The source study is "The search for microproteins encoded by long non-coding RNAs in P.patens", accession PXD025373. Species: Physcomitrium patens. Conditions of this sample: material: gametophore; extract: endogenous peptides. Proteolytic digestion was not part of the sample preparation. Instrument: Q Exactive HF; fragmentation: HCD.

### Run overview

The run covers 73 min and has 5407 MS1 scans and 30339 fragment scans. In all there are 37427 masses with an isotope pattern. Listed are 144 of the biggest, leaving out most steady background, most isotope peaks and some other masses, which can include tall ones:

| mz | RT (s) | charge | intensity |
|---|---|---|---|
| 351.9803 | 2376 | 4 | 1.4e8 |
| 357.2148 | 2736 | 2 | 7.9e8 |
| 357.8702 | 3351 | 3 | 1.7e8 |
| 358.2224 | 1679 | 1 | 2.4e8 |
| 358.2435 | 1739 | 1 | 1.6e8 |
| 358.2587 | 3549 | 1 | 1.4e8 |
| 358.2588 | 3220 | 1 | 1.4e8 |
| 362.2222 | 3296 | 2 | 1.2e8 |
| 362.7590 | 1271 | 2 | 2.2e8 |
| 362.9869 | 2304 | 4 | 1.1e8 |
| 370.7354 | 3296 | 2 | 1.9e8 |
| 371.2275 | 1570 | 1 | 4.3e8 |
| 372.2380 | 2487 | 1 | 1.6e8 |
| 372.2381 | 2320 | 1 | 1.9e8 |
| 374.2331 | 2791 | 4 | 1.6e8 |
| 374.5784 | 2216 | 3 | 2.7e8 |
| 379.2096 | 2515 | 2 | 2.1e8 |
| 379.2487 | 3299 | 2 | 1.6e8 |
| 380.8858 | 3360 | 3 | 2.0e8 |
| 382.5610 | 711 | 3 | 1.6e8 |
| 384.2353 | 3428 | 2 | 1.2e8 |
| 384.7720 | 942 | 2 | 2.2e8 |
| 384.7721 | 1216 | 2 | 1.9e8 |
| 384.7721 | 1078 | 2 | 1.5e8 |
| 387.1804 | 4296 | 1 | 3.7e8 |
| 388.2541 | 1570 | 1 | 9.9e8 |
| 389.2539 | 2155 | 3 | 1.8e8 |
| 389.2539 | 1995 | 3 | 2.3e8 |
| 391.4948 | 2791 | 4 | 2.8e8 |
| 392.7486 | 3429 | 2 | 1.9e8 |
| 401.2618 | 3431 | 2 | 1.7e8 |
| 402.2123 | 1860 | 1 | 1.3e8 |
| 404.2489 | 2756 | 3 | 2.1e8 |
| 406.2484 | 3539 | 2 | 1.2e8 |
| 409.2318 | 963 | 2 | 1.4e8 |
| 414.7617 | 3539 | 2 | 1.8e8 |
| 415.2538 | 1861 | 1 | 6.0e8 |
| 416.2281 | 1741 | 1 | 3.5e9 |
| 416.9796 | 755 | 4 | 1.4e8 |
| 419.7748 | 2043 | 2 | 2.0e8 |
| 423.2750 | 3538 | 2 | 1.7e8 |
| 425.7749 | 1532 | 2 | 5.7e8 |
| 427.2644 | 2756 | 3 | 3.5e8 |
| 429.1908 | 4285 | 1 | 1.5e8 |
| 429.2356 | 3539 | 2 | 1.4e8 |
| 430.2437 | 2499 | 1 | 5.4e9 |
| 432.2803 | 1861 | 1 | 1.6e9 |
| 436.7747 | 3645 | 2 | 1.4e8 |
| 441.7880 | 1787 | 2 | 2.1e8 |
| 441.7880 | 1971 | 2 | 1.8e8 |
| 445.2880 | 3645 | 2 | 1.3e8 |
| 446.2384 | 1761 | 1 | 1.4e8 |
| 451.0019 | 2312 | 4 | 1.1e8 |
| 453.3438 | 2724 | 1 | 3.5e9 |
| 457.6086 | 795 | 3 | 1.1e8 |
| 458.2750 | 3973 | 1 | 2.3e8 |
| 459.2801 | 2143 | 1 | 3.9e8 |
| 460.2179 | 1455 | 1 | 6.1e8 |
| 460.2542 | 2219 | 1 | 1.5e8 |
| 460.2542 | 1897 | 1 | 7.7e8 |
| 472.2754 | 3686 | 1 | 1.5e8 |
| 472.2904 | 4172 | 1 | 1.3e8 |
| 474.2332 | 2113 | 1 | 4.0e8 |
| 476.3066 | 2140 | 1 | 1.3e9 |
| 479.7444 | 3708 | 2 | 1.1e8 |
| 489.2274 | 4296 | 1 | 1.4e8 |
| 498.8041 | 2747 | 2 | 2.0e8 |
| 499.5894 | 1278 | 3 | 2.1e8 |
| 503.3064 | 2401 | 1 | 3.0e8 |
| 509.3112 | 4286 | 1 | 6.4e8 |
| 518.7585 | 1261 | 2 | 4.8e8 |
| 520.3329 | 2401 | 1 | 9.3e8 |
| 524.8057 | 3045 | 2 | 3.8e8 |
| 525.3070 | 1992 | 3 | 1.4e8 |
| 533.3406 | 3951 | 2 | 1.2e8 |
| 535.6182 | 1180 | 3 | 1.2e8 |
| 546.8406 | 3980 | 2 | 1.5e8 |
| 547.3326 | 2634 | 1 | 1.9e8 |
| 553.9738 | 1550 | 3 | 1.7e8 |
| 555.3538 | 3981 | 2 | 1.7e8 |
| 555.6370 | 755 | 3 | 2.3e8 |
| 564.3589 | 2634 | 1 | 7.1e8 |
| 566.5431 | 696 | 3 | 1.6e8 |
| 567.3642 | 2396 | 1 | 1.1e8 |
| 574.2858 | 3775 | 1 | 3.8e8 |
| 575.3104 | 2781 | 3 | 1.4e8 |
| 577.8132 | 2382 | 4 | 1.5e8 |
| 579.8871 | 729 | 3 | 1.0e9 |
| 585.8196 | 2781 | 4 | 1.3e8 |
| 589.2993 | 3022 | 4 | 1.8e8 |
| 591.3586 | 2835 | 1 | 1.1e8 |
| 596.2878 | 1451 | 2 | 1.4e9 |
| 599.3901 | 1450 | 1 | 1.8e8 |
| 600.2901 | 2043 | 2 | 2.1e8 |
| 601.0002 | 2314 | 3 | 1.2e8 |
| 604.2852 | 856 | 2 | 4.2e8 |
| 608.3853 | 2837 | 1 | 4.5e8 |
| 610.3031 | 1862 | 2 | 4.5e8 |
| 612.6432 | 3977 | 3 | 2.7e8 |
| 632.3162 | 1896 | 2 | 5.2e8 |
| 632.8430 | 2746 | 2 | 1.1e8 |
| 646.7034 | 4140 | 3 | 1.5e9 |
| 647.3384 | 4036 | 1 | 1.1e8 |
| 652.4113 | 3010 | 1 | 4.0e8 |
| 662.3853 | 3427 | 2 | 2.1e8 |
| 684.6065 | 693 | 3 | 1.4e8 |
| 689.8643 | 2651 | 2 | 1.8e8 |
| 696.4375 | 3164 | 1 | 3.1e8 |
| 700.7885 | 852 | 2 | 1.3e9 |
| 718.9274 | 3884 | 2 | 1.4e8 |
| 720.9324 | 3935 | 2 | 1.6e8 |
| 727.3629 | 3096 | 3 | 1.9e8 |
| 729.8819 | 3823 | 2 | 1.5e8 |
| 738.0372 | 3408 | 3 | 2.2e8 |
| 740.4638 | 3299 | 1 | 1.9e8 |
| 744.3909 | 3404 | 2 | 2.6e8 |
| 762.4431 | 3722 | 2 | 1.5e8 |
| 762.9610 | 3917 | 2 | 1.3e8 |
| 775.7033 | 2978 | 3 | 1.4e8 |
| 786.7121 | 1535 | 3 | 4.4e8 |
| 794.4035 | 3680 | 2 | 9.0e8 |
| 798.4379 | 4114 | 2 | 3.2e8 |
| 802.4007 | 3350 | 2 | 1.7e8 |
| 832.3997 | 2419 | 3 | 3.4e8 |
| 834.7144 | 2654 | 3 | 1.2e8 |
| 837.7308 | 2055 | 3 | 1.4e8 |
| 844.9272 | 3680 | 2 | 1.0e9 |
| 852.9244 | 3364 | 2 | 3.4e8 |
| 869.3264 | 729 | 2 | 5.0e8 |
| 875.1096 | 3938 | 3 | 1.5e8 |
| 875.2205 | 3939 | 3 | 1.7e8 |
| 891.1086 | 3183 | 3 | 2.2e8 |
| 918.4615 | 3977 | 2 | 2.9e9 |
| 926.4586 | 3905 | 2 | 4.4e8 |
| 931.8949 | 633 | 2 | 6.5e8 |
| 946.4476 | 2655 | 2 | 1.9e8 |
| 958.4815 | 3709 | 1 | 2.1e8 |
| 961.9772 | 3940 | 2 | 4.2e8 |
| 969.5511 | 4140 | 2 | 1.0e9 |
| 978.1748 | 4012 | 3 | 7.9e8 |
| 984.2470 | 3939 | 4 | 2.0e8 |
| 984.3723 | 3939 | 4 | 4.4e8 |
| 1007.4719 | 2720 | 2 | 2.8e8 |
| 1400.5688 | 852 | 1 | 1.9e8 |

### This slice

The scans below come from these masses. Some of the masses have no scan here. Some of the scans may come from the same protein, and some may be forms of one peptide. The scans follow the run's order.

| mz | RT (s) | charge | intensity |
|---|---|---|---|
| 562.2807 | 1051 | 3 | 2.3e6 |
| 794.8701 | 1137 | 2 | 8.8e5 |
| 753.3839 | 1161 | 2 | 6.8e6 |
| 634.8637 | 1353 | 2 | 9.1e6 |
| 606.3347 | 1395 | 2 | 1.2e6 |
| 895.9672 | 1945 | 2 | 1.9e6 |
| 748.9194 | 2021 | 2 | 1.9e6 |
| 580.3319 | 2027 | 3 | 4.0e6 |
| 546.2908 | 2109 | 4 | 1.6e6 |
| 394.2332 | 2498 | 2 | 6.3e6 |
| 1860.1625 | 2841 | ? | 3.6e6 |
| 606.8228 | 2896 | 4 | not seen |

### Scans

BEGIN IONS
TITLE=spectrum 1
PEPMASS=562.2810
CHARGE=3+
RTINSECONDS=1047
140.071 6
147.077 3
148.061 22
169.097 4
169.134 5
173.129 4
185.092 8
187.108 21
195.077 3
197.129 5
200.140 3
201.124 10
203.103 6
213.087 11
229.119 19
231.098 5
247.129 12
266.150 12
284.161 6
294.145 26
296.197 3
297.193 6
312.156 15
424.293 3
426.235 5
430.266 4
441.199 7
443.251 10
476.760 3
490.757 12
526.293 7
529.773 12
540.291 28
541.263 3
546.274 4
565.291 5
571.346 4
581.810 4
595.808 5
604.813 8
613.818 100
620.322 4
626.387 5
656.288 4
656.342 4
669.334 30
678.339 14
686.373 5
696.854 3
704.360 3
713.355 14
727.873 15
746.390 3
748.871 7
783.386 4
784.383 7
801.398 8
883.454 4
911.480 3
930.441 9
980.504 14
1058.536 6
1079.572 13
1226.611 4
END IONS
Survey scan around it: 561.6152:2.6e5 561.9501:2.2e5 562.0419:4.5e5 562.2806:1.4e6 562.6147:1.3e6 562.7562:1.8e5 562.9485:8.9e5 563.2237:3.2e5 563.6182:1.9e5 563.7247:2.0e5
Peak identities: [(148.061, "y1"), (169.097, "int PA"), (169.134, "int PV-CO"), (173.129, "int TV-CO"), (197.129, "int PV"), (200.140, "int AK"), (201.124, "int TV"), (203.103, "a2"), (213.087, "b2-H2O"), (229.119, "y2-H2O"), (231.098, "b2"), (247.129, "y2"), (296.197, "int PVV"), (297.193, "int PAK"), (312.156, "b3-H2O"), (424.293, "int KPVV"), (426.235, "int EPAK"), (441.199, "b4-H2O"), (443.251, "y4"), (529.773, "y9(2+)"), (541.263, "int PAKED"), (565.291, "y10(2+)"), (571.346, "y5"), (604.813, "y11-H2O(2+)"), (613.818, "y11(2+)"), (656.288, "int PAKEDD"), (678.339, "y12(2+)"), (686.373, "y6"), (727.873, "y13(2+)"), (783.386, "y7-H2O"), (801.398, "y7"), (930.441, "y8"), (1058.536, "y9")]
Sequence: ETVEPAKEDDKPVVE - almost certain

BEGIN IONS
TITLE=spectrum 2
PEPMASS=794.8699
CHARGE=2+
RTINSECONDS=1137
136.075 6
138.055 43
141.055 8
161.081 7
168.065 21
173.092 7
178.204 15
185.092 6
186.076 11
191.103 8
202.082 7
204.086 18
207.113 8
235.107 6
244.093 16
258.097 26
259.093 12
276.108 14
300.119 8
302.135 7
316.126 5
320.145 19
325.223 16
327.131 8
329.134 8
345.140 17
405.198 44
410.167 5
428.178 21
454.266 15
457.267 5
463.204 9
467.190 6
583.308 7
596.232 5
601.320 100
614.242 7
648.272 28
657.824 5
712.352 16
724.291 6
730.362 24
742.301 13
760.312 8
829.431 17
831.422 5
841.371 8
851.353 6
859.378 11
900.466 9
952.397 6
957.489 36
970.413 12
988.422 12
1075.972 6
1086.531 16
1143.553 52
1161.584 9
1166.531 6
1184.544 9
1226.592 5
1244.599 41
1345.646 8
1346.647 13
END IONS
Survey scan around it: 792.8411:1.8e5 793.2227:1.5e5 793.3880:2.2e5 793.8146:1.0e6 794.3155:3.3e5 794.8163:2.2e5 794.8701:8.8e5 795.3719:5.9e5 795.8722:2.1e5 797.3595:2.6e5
Peak identities: [(173.092, "int AT"), (244.093, "b3"), (259.093, "y2-H2O"), (325.223, "int PVK"), (327.131, "b4-H2O"), (345.140, "b4"), (405.198, "y3"), (428.178, "b5-H2O"), (454.266, "int EPVK"), (583.308, "y5-H2O"), (601.320, "y5"), (614.242, "b7-H2O"), (712.352, "y6-H2O"), (730.362, "y6"), (742.301, "b9-H2O"), (760.312, "b9"), (829.431, "y7"), (841.371, "b10-H2O"), (859.378, "b10"), (900.466, "y8"), (957.489, "y9"), (970.413, "b11-H2O"), (988.422, "b11"), (1086.531, "y10"), (1143.553, "y11"), (1166.531, "b13-H2O"), (1184.544, "b13"), (1226.592, "y12-H2O"), (1244.599, "y12"), (1345.646, "y13"), (1346.647, "y13+i")]
Sequence: GDATTGEGAVEPVKEE - almost certain

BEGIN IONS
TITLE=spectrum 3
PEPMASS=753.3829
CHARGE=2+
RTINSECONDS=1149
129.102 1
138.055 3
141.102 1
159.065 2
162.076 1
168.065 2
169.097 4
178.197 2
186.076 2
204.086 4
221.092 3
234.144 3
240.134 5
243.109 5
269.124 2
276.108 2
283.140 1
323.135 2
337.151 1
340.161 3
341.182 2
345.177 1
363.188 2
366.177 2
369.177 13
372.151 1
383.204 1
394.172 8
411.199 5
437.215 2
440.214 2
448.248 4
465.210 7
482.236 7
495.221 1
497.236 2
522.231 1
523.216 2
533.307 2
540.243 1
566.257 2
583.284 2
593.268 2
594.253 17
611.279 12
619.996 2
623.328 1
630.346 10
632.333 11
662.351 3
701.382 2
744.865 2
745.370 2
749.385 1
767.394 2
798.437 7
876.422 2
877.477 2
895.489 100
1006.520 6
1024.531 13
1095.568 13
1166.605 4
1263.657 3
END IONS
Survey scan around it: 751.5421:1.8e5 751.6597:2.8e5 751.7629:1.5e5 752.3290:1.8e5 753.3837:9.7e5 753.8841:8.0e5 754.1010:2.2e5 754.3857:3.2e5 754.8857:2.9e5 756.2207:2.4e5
Peak identities: [(129.102, "y1-H2O"), (141.102, "int PA-CO"), (169.097, "int PA"), (234.144, "y2"), (240.134, "int PAA"), (243.109, "b3"), (269.124, "int GNP"), (283.140, "int NPA"), (323.135, "b4-NH3"), (340.161, "b4"), (345.177, "y3-H2O"), (363.188, "y3"), (369.177, "int PAAE"), (383.204, "a5"), (394.172, "b5-NH3"), (411.199, "b5"), (448.248, "y9(2+)"), (465.210, "b6-NH3"), (482.236, "b6"), (533.307, "int PPAPAV"), (583.284, "a7"), (593.268, "b7-H2O"), (594.253, "b7-NH3"), (611.279, "b7"), (623.328, "y13-H2O(2+)"), (630.346, "y6"), (632.333, "y13(2+)"), (701.382, "y7"), (744.865, "precursor-NH3(2+)"), (745.370, "precursor-NH3(2+)+i"), (798.437, "y8"), (876.422, "b10"), (877.477, "y9-H2O"), (895.489, "y9"), (1006.520, "y10-H2O"), (1024.531, "y10"), (1095.568, "y11"), (1166.605, "y12"), (1263.657, "y13")]
Sequence: AGNPAAEPPAPAVESK - almost certain

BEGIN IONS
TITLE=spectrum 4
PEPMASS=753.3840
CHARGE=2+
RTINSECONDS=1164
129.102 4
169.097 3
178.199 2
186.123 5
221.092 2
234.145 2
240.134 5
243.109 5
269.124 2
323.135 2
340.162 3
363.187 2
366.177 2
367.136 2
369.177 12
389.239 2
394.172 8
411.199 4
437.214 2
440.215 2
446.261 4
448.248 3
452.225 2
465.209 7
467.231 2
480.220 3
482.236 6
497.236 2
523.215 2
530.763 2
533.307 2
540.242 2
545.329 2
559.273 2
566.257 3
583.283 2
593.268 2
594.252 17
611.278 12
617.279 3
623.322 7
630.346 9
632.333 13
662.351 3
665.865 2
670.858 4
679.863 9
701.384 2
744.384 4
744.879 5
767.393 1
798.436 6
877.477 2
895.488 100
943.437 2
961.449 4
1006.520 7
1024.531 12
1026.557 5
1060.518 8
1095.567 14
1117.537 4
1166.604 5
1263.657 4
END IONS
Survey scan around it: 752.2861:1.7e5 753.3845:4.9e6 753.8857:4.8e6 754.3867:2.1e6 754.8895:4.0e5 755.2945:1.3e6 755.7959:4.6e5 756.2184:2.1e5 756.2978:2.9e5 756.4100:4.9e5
Same precursor as scan 3 and at about the same time. Shared peaks include scan 3's y8, y9, y9(2+), y10, y11, y12, y13 and y13(2+).
Peak identities: [(129.102, "y1-H2O"), (169.097, "int PA"), (234.145, "y2"), (240.134, "int PAA"), (243.109, "b3"), (269.124, "int GNP"), (323.135, "b4-NH3"), (340.162, "b4"), (363.187, "y3"), (369.177, "int PAAE"), (394.172, "b5-NH3"), (411.199, "b5"), (448.248, "y9(2+)"), (465.209, "b6-NH3"), (482.236, "b6"), (533.307, "int PPAPAV"), (583.283, "a7"), (593.268, "b7-H2O"), (594.252, "b7-NH3"), (611.278, "b7"), (623.322, "y13-H2O(2+)"), (630.346, "y6"), (632.333, "y13(2+)"), (701.384, "y7"), (744.384, "precursor-H2O(2+)"), (744.879, "precursor-H2O(2+)+i"), (798.436, "y8"), (877.477, "y9-H2O"), (895.488, "y9"), (1006.520, "y10-H2O"), (1024.531, "y10"), (1095.567, "y11"), (1166.604, "y12"), (1263.657, "y13")]
Sequence: AGNPAAEPPAPAVESK - almost certain

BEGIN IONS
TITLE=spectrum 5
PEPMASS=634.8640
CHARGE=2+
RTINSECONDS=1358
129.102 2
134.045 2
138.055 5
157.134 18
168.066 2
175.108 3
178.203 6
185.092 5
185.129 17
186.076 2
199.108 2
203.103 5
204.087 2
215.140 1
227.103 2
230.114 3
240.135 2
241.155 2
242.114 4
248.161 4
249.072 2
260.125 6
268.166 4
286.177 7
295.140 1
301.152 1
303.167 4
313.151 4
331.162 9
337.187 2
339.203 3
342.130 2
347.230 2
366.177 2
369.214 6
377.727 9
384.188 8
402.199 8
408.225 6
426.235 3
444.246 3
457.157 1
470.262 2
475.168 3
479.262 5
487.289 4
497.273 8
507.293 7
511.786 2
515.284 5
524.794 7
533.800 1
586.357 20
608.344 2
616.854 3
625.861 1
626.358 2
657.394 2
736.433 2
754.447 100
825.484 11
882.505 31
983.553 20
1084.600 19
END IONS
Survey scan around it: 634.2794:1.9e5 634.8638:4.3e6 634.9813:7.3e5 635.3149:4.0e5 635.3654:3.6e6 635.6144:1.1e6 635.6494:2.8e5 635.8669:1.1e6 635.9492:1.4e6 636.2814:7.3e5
Peak identities: [(129.102, "y1-H2O"), (157.134, "a2"), (175.108, "int TT-CO"), (185.092, "int TT-H2O"), (185.129, "b2"), (203.103, "int TT"), (215.140, "int IT"), (230.114, "int TGA"), (240.135, "int APA"), (242.114, "int TTG-H2O"), (248.161, "y2"), (260.125, "int TTG"), (268.166, "b3-H2O"), (286.177, "b3"), (331.162, "int TTGA"), (337.187, "int APAP"), (339.203, "int PAAV"), (347.230, "y3"), (369.214, "b4-H2O"), (377.727, "y8(2+)"), (408.225, "int PAPAA"), (426.235, "b5-H2O"), (444.246, "b5"), (487.289, "a6"), (497.273, "b6-H2O"), (507.293, "int PAPAAV"), (515.284, "b6"), (533.800, "y12-H2O(2+)"), (586.357, "y6"), (625.861, "precursor-H2O(2+)"), (626.358, "precursor-NH3(2+)"), (657.394, "y7"), (736.433, "y8-H2O"), (754.447, "y8"), (825.484, "y9"), (882.505, "y10"), (983.553, "y11"), (1084.600, "y12")]
Sequence: AITTGAPAPAAVTK - almost certain

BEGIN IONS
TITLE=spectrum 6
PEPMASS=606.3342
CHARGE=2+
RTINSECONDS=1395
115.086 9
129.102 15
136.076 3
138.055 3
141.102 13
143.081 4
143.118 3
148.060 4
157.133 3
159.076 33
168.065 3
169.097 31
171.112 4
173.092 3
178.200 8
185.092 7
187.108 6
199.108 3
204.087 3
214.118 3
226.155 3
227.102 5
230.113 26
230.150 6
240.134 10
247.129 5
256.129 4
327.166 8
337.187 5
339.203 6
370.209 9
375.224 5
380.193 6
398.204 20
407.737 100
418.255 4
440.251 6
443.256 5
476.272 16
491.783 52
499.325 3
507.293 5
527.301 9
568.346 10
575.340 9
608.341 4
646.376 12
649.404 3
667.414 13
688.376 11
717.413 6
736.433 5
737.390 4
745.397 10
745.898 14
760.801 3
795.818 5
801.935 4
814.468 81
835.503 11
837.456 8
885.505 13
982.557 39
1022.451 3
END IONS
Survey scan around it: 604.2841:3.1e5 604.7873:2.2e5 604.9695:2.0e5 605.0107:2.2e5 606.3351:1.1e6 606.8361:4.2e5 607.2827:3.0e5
Peak identities: [(115.086, "int AA-CO"), (141.102, "int AP-CO"), (143.081, "int AA"), (143.118, "int AV-CO"), (148.060, "y1"), (159.076, "b2"), (169.097, "int AP"), (171.112, "int AV"), (230.113, "b3"), (230.150, "int TK"), (240.134, "int APA"), (247.129, "y2"), (327.166, "b4"), (337.187, "int APAP"), (339.203, "int PAAV"), (370.209, "a5"), (375.224, "y3"), (380.193, "b5-H2O"), (398.204, "b5"), (407.737, "y8(2+)"), (440.251, "int PAAVT"), (443.256, "y9(2+)"), (476.272, "y4"), (491.783, "y10(2+)"), (507.293, "int PAPAAV"), (527.301, "y11(2+)"), (568.346, "int PAAVTK"), (575.340, "y5"), (646.376, "y6"), (717.413, "y7"), (814.468, "y8"), (885.505, "y9"), (982.557, "y10")]
Sequence: TGAPAPAAVTKVE - almost certain

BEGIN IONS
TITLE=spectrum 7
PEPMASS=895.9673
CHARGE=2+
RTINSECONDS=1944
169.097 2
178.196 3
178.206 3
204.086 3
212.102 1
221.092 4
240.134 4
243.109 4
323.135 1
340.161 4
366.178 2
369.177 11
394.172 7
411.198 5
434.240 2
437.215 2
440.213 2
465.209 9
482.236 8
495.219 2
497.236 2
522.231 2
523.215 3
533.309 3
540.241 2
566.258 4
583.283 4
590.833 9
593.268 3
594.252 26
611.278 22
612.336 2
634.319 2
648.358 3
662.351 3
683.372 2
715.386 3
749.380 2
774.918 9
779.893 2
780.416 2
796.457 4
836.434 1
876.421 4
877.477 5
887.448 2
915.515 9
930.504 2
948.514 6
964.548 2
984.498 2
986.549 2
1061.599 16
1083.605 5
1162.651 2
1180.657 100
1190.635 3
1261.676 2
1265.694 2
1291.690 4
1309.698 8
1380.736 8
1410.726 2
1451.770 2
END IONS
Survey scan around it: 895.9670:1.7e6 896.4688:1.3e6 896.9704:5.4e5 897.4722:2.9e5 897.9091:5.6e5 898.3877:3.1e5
Compared with scan 4, the neutral mass is about 285.17 Da heavier. The peaks in common include scan 4's b3, b4, b5, b6 and b7. Moved by the same mass: that scan's y3 to 648.358 (y6 here), y6 to 915.515 (y9 here), y7 to 986.549 (y10 here), y8 to 1083.605 (y11 here), y9 to 1180.657 (y12 here).
Peak identities: [(169.097, "int PA"), (212.102, "int NP"), (240.134, "int PAA"), (243.109, "b3"), (323.135, "b4-NH3"), (340.161, "b4"), (369.177, "int PAAE"), (394.172, "b5-NH3"), (411.198, "b5"), (434.240, "int PPAPA"), (465.209, "b6-NH3"), (482.236, "b6"), (533.309, "int PPAPAV"), (583.283, "a7"), (590.833, "y12(2+)"), (593.268, "b7-H2O"), (594.252, "b7-NH3"), (611.278, "b7"), (612.336, "int PAVESK"), (648.358, "y6"), (774.918, "y16(2+)"), (779.893, "b17(2+)"), (836.434, "b18(2+)"), (876.421, "b10"), (887.448, "precursor-NH3(2+)"), (915.515, "y9"), (986.549, "y10"), (1083.605, "y11"), (1162.651, "y12-H2O"), (1180.657, "y12"), (1291.690, "y13-H2O"), (1309.698, "y13"), (1380.736, "y14"), (1451.770, "y15")]
Sequence: AGNPAAEPPAPAVESKAIT - almost certain

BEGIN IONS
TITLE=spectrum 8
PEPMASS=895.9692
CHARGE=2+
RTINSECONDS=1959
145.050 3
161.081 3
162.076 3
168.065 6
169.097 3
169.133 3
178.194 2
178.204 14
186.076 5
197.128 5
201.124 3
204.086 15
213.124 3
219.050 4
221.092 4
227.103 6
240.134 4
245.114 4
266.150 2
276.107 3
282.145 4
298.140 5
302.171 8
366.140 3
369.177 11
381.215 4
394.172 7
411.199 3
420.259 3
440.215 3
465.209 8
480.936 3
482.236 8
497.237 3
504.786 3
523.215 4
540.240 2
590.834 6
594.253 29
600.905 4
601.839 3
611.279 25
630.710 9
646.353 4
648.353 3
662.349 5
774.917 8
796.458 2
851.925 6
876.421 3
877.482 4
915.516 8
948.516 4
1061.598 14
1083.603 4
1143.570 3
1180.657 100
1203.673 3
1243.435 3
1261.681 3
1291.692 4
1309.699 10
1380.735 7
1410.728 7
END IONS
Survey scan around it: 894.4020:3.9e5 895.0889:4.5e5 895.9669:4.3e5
Same precursor as scan 7 and at about the same time. The peaks in common include scan 7's y6, y9, y11, y12, y12(2+), y13, y14 and y16(2+).
Peak identities: [(169.097, "int PA"), (227.103, "int EP"), (240.134, "int PAA"), (266.150, "int PPA"), (298.140, "int AEP"), (369.177, "int PAAE"), (394.172, "b5-NH3"), (411.199, "b5"), (465.209, "b6-NH3"), (482.236, "b6"), (590.834, "y12(2+)"), (594.253, "b7-NH3"), (611.279, "b7"), (646.353, "y13-H2O(2+)"), (648.353, "y6"), (774.917, "y16(2+)"), (876.421, "b10"), (915.516, "y9"), (1083.603, "y11"), (1143.570, "b13"), (1180.657, "y12"), (1291.692, "y13-H2O"), (1309.699, "y13"), (1380.735, "y14")]
Sequence: AGNPAAEPPAPAVESKAIT - highly likely

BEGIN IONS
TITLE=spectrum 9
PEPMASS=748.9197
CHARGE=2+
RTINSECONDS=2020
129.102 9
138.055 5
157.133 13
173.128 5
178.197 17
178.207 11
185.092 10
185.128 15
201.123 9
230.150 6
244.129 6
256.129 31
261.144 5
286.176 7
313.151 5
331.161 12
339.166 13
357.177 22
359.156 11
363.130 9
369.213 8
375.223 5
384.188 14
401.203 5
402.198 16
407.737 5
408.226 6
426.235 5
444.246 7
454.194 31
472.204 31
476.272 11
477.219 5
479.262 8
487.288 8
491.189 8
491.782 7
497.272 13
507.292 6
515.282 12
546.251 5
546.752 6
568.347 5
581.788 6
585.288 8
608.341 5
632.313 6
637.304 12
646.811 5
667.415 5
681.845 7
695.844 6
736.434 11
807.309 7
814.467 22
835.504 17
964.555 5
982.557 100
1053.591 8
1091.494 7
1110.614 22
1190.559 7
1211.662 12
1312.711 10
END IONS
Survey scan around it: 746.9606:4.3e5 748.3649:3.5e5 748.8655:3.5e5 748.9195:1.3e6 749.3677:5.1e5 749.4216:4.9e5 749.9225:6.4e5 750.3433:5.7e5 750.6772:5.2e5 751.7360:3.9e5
Compared with scan 5, this peptide measures about 228.11 Da heavier. Recurring here: that scan's b2, b3, b5 and b6. Shifted by that mass, divided by the ion's charge: that scan's y2 to 476.272 (y4 here), y6 to 814.467 (y8 here), y8 to 982.557 (y10 here), y8(2+) to 491.782 (y10(2+) here), y9 to 1053.591 (y11 here).
Peak identities: [(157.133, "a2"), (185.128, "b2"), (286.176, "b3"), (331.161, "int TTGA"), (369.213, "b4-H2O"), (375.223, "y3"), (407.737, "y8(2+)"), (408.226, "int PAPAA"), (426.235, "b5-H2O"), (444.246, "b5"), (476.272, "y4"), (487.288, "a6"), (491.782, "y10(2+)"), (497.272, "b6-H2O"), (507.292, "int PAPAAV"), (515.282, "b6"), (568.347, "int PAAVTK"), (814.467, "y8"), (964.555, "y10-H2O"), (982.557, "y10"), (1053.591, "y11"), (1110.614, "y12"), (1211.662, "y13"), (1312.711, "y14")]
Sequence: AITTGAPAPAAVTKVE - almost certain

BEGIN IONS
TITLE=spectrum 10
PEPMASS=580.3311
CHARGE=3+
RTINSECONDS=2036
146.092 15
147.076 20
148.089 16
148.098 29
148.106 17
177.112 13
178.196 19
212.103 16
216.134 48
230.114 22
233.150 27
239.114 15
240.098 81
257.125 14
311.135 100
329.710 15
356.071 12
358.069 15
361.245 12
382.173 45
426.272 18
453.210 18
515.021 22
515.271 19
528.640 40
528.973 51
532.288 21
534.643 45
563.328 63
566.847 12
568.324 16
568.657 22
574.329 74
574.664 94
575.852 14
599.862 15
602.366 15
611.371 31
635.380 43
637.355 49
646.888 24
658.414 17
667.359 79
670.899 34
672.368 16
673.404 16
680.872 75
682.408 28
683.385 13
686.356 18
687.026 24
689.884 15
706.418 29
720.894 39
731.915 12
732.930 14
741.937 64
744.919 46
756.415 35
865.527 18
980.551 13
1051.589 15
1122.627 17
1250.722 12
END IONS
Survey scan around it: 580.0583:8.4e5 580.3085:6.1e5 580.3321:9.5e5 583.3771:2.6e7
Peak identities: [(216.134, "int SK"), (233.150, "y2"), (239.114, "b2-H2O"), (240.098, "b2-NH3"), (257.125, "b2"), (311.135, "b3-NH3"), (329.710, "y6(2+)"), (361.245, "y3"), (382.173, "b4-NH3"), (426.272, "int PLSK"), (453.210, "b5-NH3"), (532.288, "b11-H2O(2+)"), (574.329, "precursor-H2O(3+)"), (574.664, "precursor-H2O(3+)+i"), (599.862, "y11(2+)"), (635.380, "y12(2+)"), (637.355, "b13-H2O(2+)"), (658.414, "y6"), (670.899, "y13(2+)"), (680.872, "b14-H2O(2+)"), (706.418, "y14(2+)"), (732.930, "y15-H2O(2+)"), (741.937, "y15(2+)"), (744.919, "b15-H2O(2+)")]
Sequence: QQAAAATPRSVPLSKLT - almost certain

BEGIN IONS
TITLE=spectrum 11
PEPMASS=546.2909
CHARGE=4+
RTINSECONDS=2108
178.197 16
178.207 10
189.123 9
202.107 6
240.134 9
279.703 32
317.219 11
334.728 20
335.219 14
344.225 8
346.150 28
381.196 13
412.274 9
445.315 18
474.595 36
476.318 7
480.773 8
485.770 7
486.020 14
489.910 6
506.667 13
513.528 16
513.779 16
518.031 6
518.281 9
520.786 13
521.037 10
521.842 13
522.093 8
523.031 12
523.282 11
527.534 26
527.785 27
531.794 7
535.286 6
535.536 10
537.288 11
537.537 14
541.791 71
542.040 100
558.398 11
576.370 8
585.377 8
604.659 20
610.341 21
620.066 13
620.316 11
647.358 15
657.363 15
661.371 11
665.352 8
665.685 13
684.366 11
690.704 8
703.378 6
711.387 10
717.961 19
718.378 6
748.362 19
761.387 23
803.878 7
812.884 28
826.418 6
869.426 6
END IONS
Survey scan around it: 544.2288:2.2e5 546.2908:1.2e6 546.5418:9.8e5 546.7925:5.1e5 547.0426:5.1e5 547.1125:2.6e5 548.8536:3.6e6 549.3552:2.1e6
Peak identities: [(189.123, "y2"), (279.703, "y5(2+)"), (317.219, "y3"), (335.219, "y6-H2O(2+)"), (344.225, "y6(2+)"), (381.196, "b6(2+)"), (445.315, "y4"), (474.595, "y13(3+)"), (480.773, "y9(2+)"), (485.770, "y17(4+)"), (486.020, "y17(4+)+i"), (518.031, "y18(4+)"), (518.281, "y18(4+)+i"), (537.288, "b9-H2O(2+)"), (541.791, "precursor-H2O(4+)"), (542.040, "precursor-NH3(4+)"), (558.398, "y5"), (604.659, "y16(3+)"), (610.341, "y11(2+)"), (647.358, "y17(3+)"), (665.352, "b17(3+)"), (665.685, "b17(3+)+i"), (711.387, "y13(2+)"), (748.362, "b13(2+)"), (761.387, "b6"), (803.878, "b14-H2O(2+)"), (812.884, "b14(2+)"), (869.426, "b15(2+)")]
Sequence: [Acetyl]-AEKKFDTTKMSGEELKKLG - almost certain

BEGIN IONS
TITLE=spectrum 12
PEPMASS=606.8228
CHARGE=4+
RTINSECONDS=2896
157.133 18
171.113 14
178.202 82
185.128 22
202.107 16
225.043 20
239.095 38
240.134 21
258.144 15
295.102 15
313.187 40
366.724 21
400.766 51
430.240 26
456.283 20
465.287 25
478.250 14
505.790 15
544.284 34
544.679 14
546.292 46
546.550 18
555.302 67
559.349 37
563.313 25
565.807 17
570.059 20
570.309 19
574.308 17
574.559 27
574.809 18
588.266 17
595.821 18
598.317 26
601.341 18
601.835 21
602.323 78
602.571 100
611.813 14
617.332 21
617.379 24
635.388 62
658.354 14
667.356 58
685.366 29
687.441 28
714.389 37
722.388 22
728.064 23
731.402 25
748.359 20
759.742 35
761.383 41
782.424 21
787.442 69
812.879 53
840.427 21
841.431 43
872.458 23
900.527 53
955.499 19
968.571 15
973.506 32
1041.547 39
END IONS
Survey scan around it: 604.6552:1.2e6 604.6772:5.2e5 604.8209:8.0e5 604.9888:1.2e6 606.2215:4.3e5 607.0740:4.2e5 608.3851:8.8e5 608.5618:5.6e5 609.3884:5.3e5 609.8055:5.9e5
Against scan 11, the neutral mass is about 242.13 Da heavier. The peaks in common include that scan's b6, b13(2+) and b14(2+). Shifted by that mass, divided by the ion's charge: that scan's y3 to 559.349 (y5 here), y4 to 687.441 (y6 here), y5(2+) to 400.766 (y7(2+) here), y6(2+) to 465.287 (y8(2+) here), y9(2+) to 601.835 (y11(2+) here).
Peak identities: [(171.113, "int LG"), (240.134, "int EK-H2O"), (258.144, "int EK"), (400.766, "y7(2+)"), (456.283, "y8-H2O(2+)"), (465.287, "y8(2+)"), (546.292, "b9(2+)"), (555.302, "y15(3+)"), (559.349, "y5"), (601.835, "y11(2+)"), (602.323, "precursor-H2O(4+)"), (602.571, "precursor-NH3(4+)"), (611.813, "b10(2+)"), (658.354, "y12-H2O(2+)"), (667.356, "y12(2+)"), (685.366, "y18(3+)"), (687.441, "y6"), (728.064, "y19(3+)"), (731.402, "y13(2+)"), (748.359, "b13(2+)"), (759.742, "b20(3+)"), (761.383, "b6"), (812.879, "b14(2+)")]
Sequence: [Acetyl]-AEKKFDTTKMSGEELKKLGLE - almost certain

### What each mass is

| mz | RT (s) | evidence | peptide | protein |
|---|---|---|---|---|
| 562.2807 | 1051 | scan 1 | ETVEPAKEDDKPVVE | Hyaluronan/mRNA-binding protein domain-containing protein (A9SND7) |
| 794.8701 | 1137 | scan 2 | GDATTGEGAVEPVKEE | Hyaluronan/mRNA-binding protein domain-containing protein (A9SND7) |
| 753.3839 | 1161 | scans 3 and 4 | AGNPAAEPPAPAVESK | Remorin C-terminal domain-containing protein (A0A2K1KC75) |
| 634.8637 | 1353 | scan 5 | AITTGAPAPAAVTK | Remorin C-terminal domain-containing protein (A0A2K1KC75) |
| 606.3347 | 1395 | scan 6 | TGAPAPAAVTKVE | Remorin C-terminal domain-containing protein (A0A2K1KC75) |
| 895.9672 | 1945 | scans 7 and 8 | AGNPAAEPPAPAVESKAIT | Remorin C-terminal domain-containing protein (A0A2K1KC75) |
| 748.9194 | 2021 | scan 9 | AITTGAPAPAAVTKVE | Remorin C-terminal domain-containing protein (A0A2K1KC75) |
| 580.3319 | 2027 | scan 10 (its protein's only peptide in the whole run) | QQAAAATPRSVPLSKLT | 2-oxoglutarate dehydrogenase, mitochondrial (A0A2K1IIE6) (rests on one peptide) |
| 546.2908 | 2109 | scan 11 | [Acetyl]-AEKKFDTTKMSGEELKKLG | Uncharacterized protein (A0A2K1JM92) |
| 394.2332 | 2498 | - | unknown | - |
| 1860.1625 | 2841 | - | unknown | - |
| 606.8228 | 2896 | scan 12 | [Acetyl]-AEKKFDTTKMSGEELKKLGLE | Uncharacterized protein (A0A2K1JM92) |

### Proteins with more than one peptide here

- Scans 1 and 2: 2 peptides of Hyaluronan/mRNA-binding protein domain-containing protein (LOC112284872, A9SND7). These scans cover residues 202-216 and 227-242 of its 401 residues.
- Scans 3, 4, 5, 6, 7, 8 and 9: 5 peptides of Remorin C-terminal domain-containing protein (PHYPA_010557, A0A2K1KC75). These scans cover residues 123-154 of its 288 residues.
- Scans 11 and 12: 2 peptides of Uncharacterized protein (PHYPA_017479, A0A2K1JM92). These scans cover residues 2-22 of its 101 residues.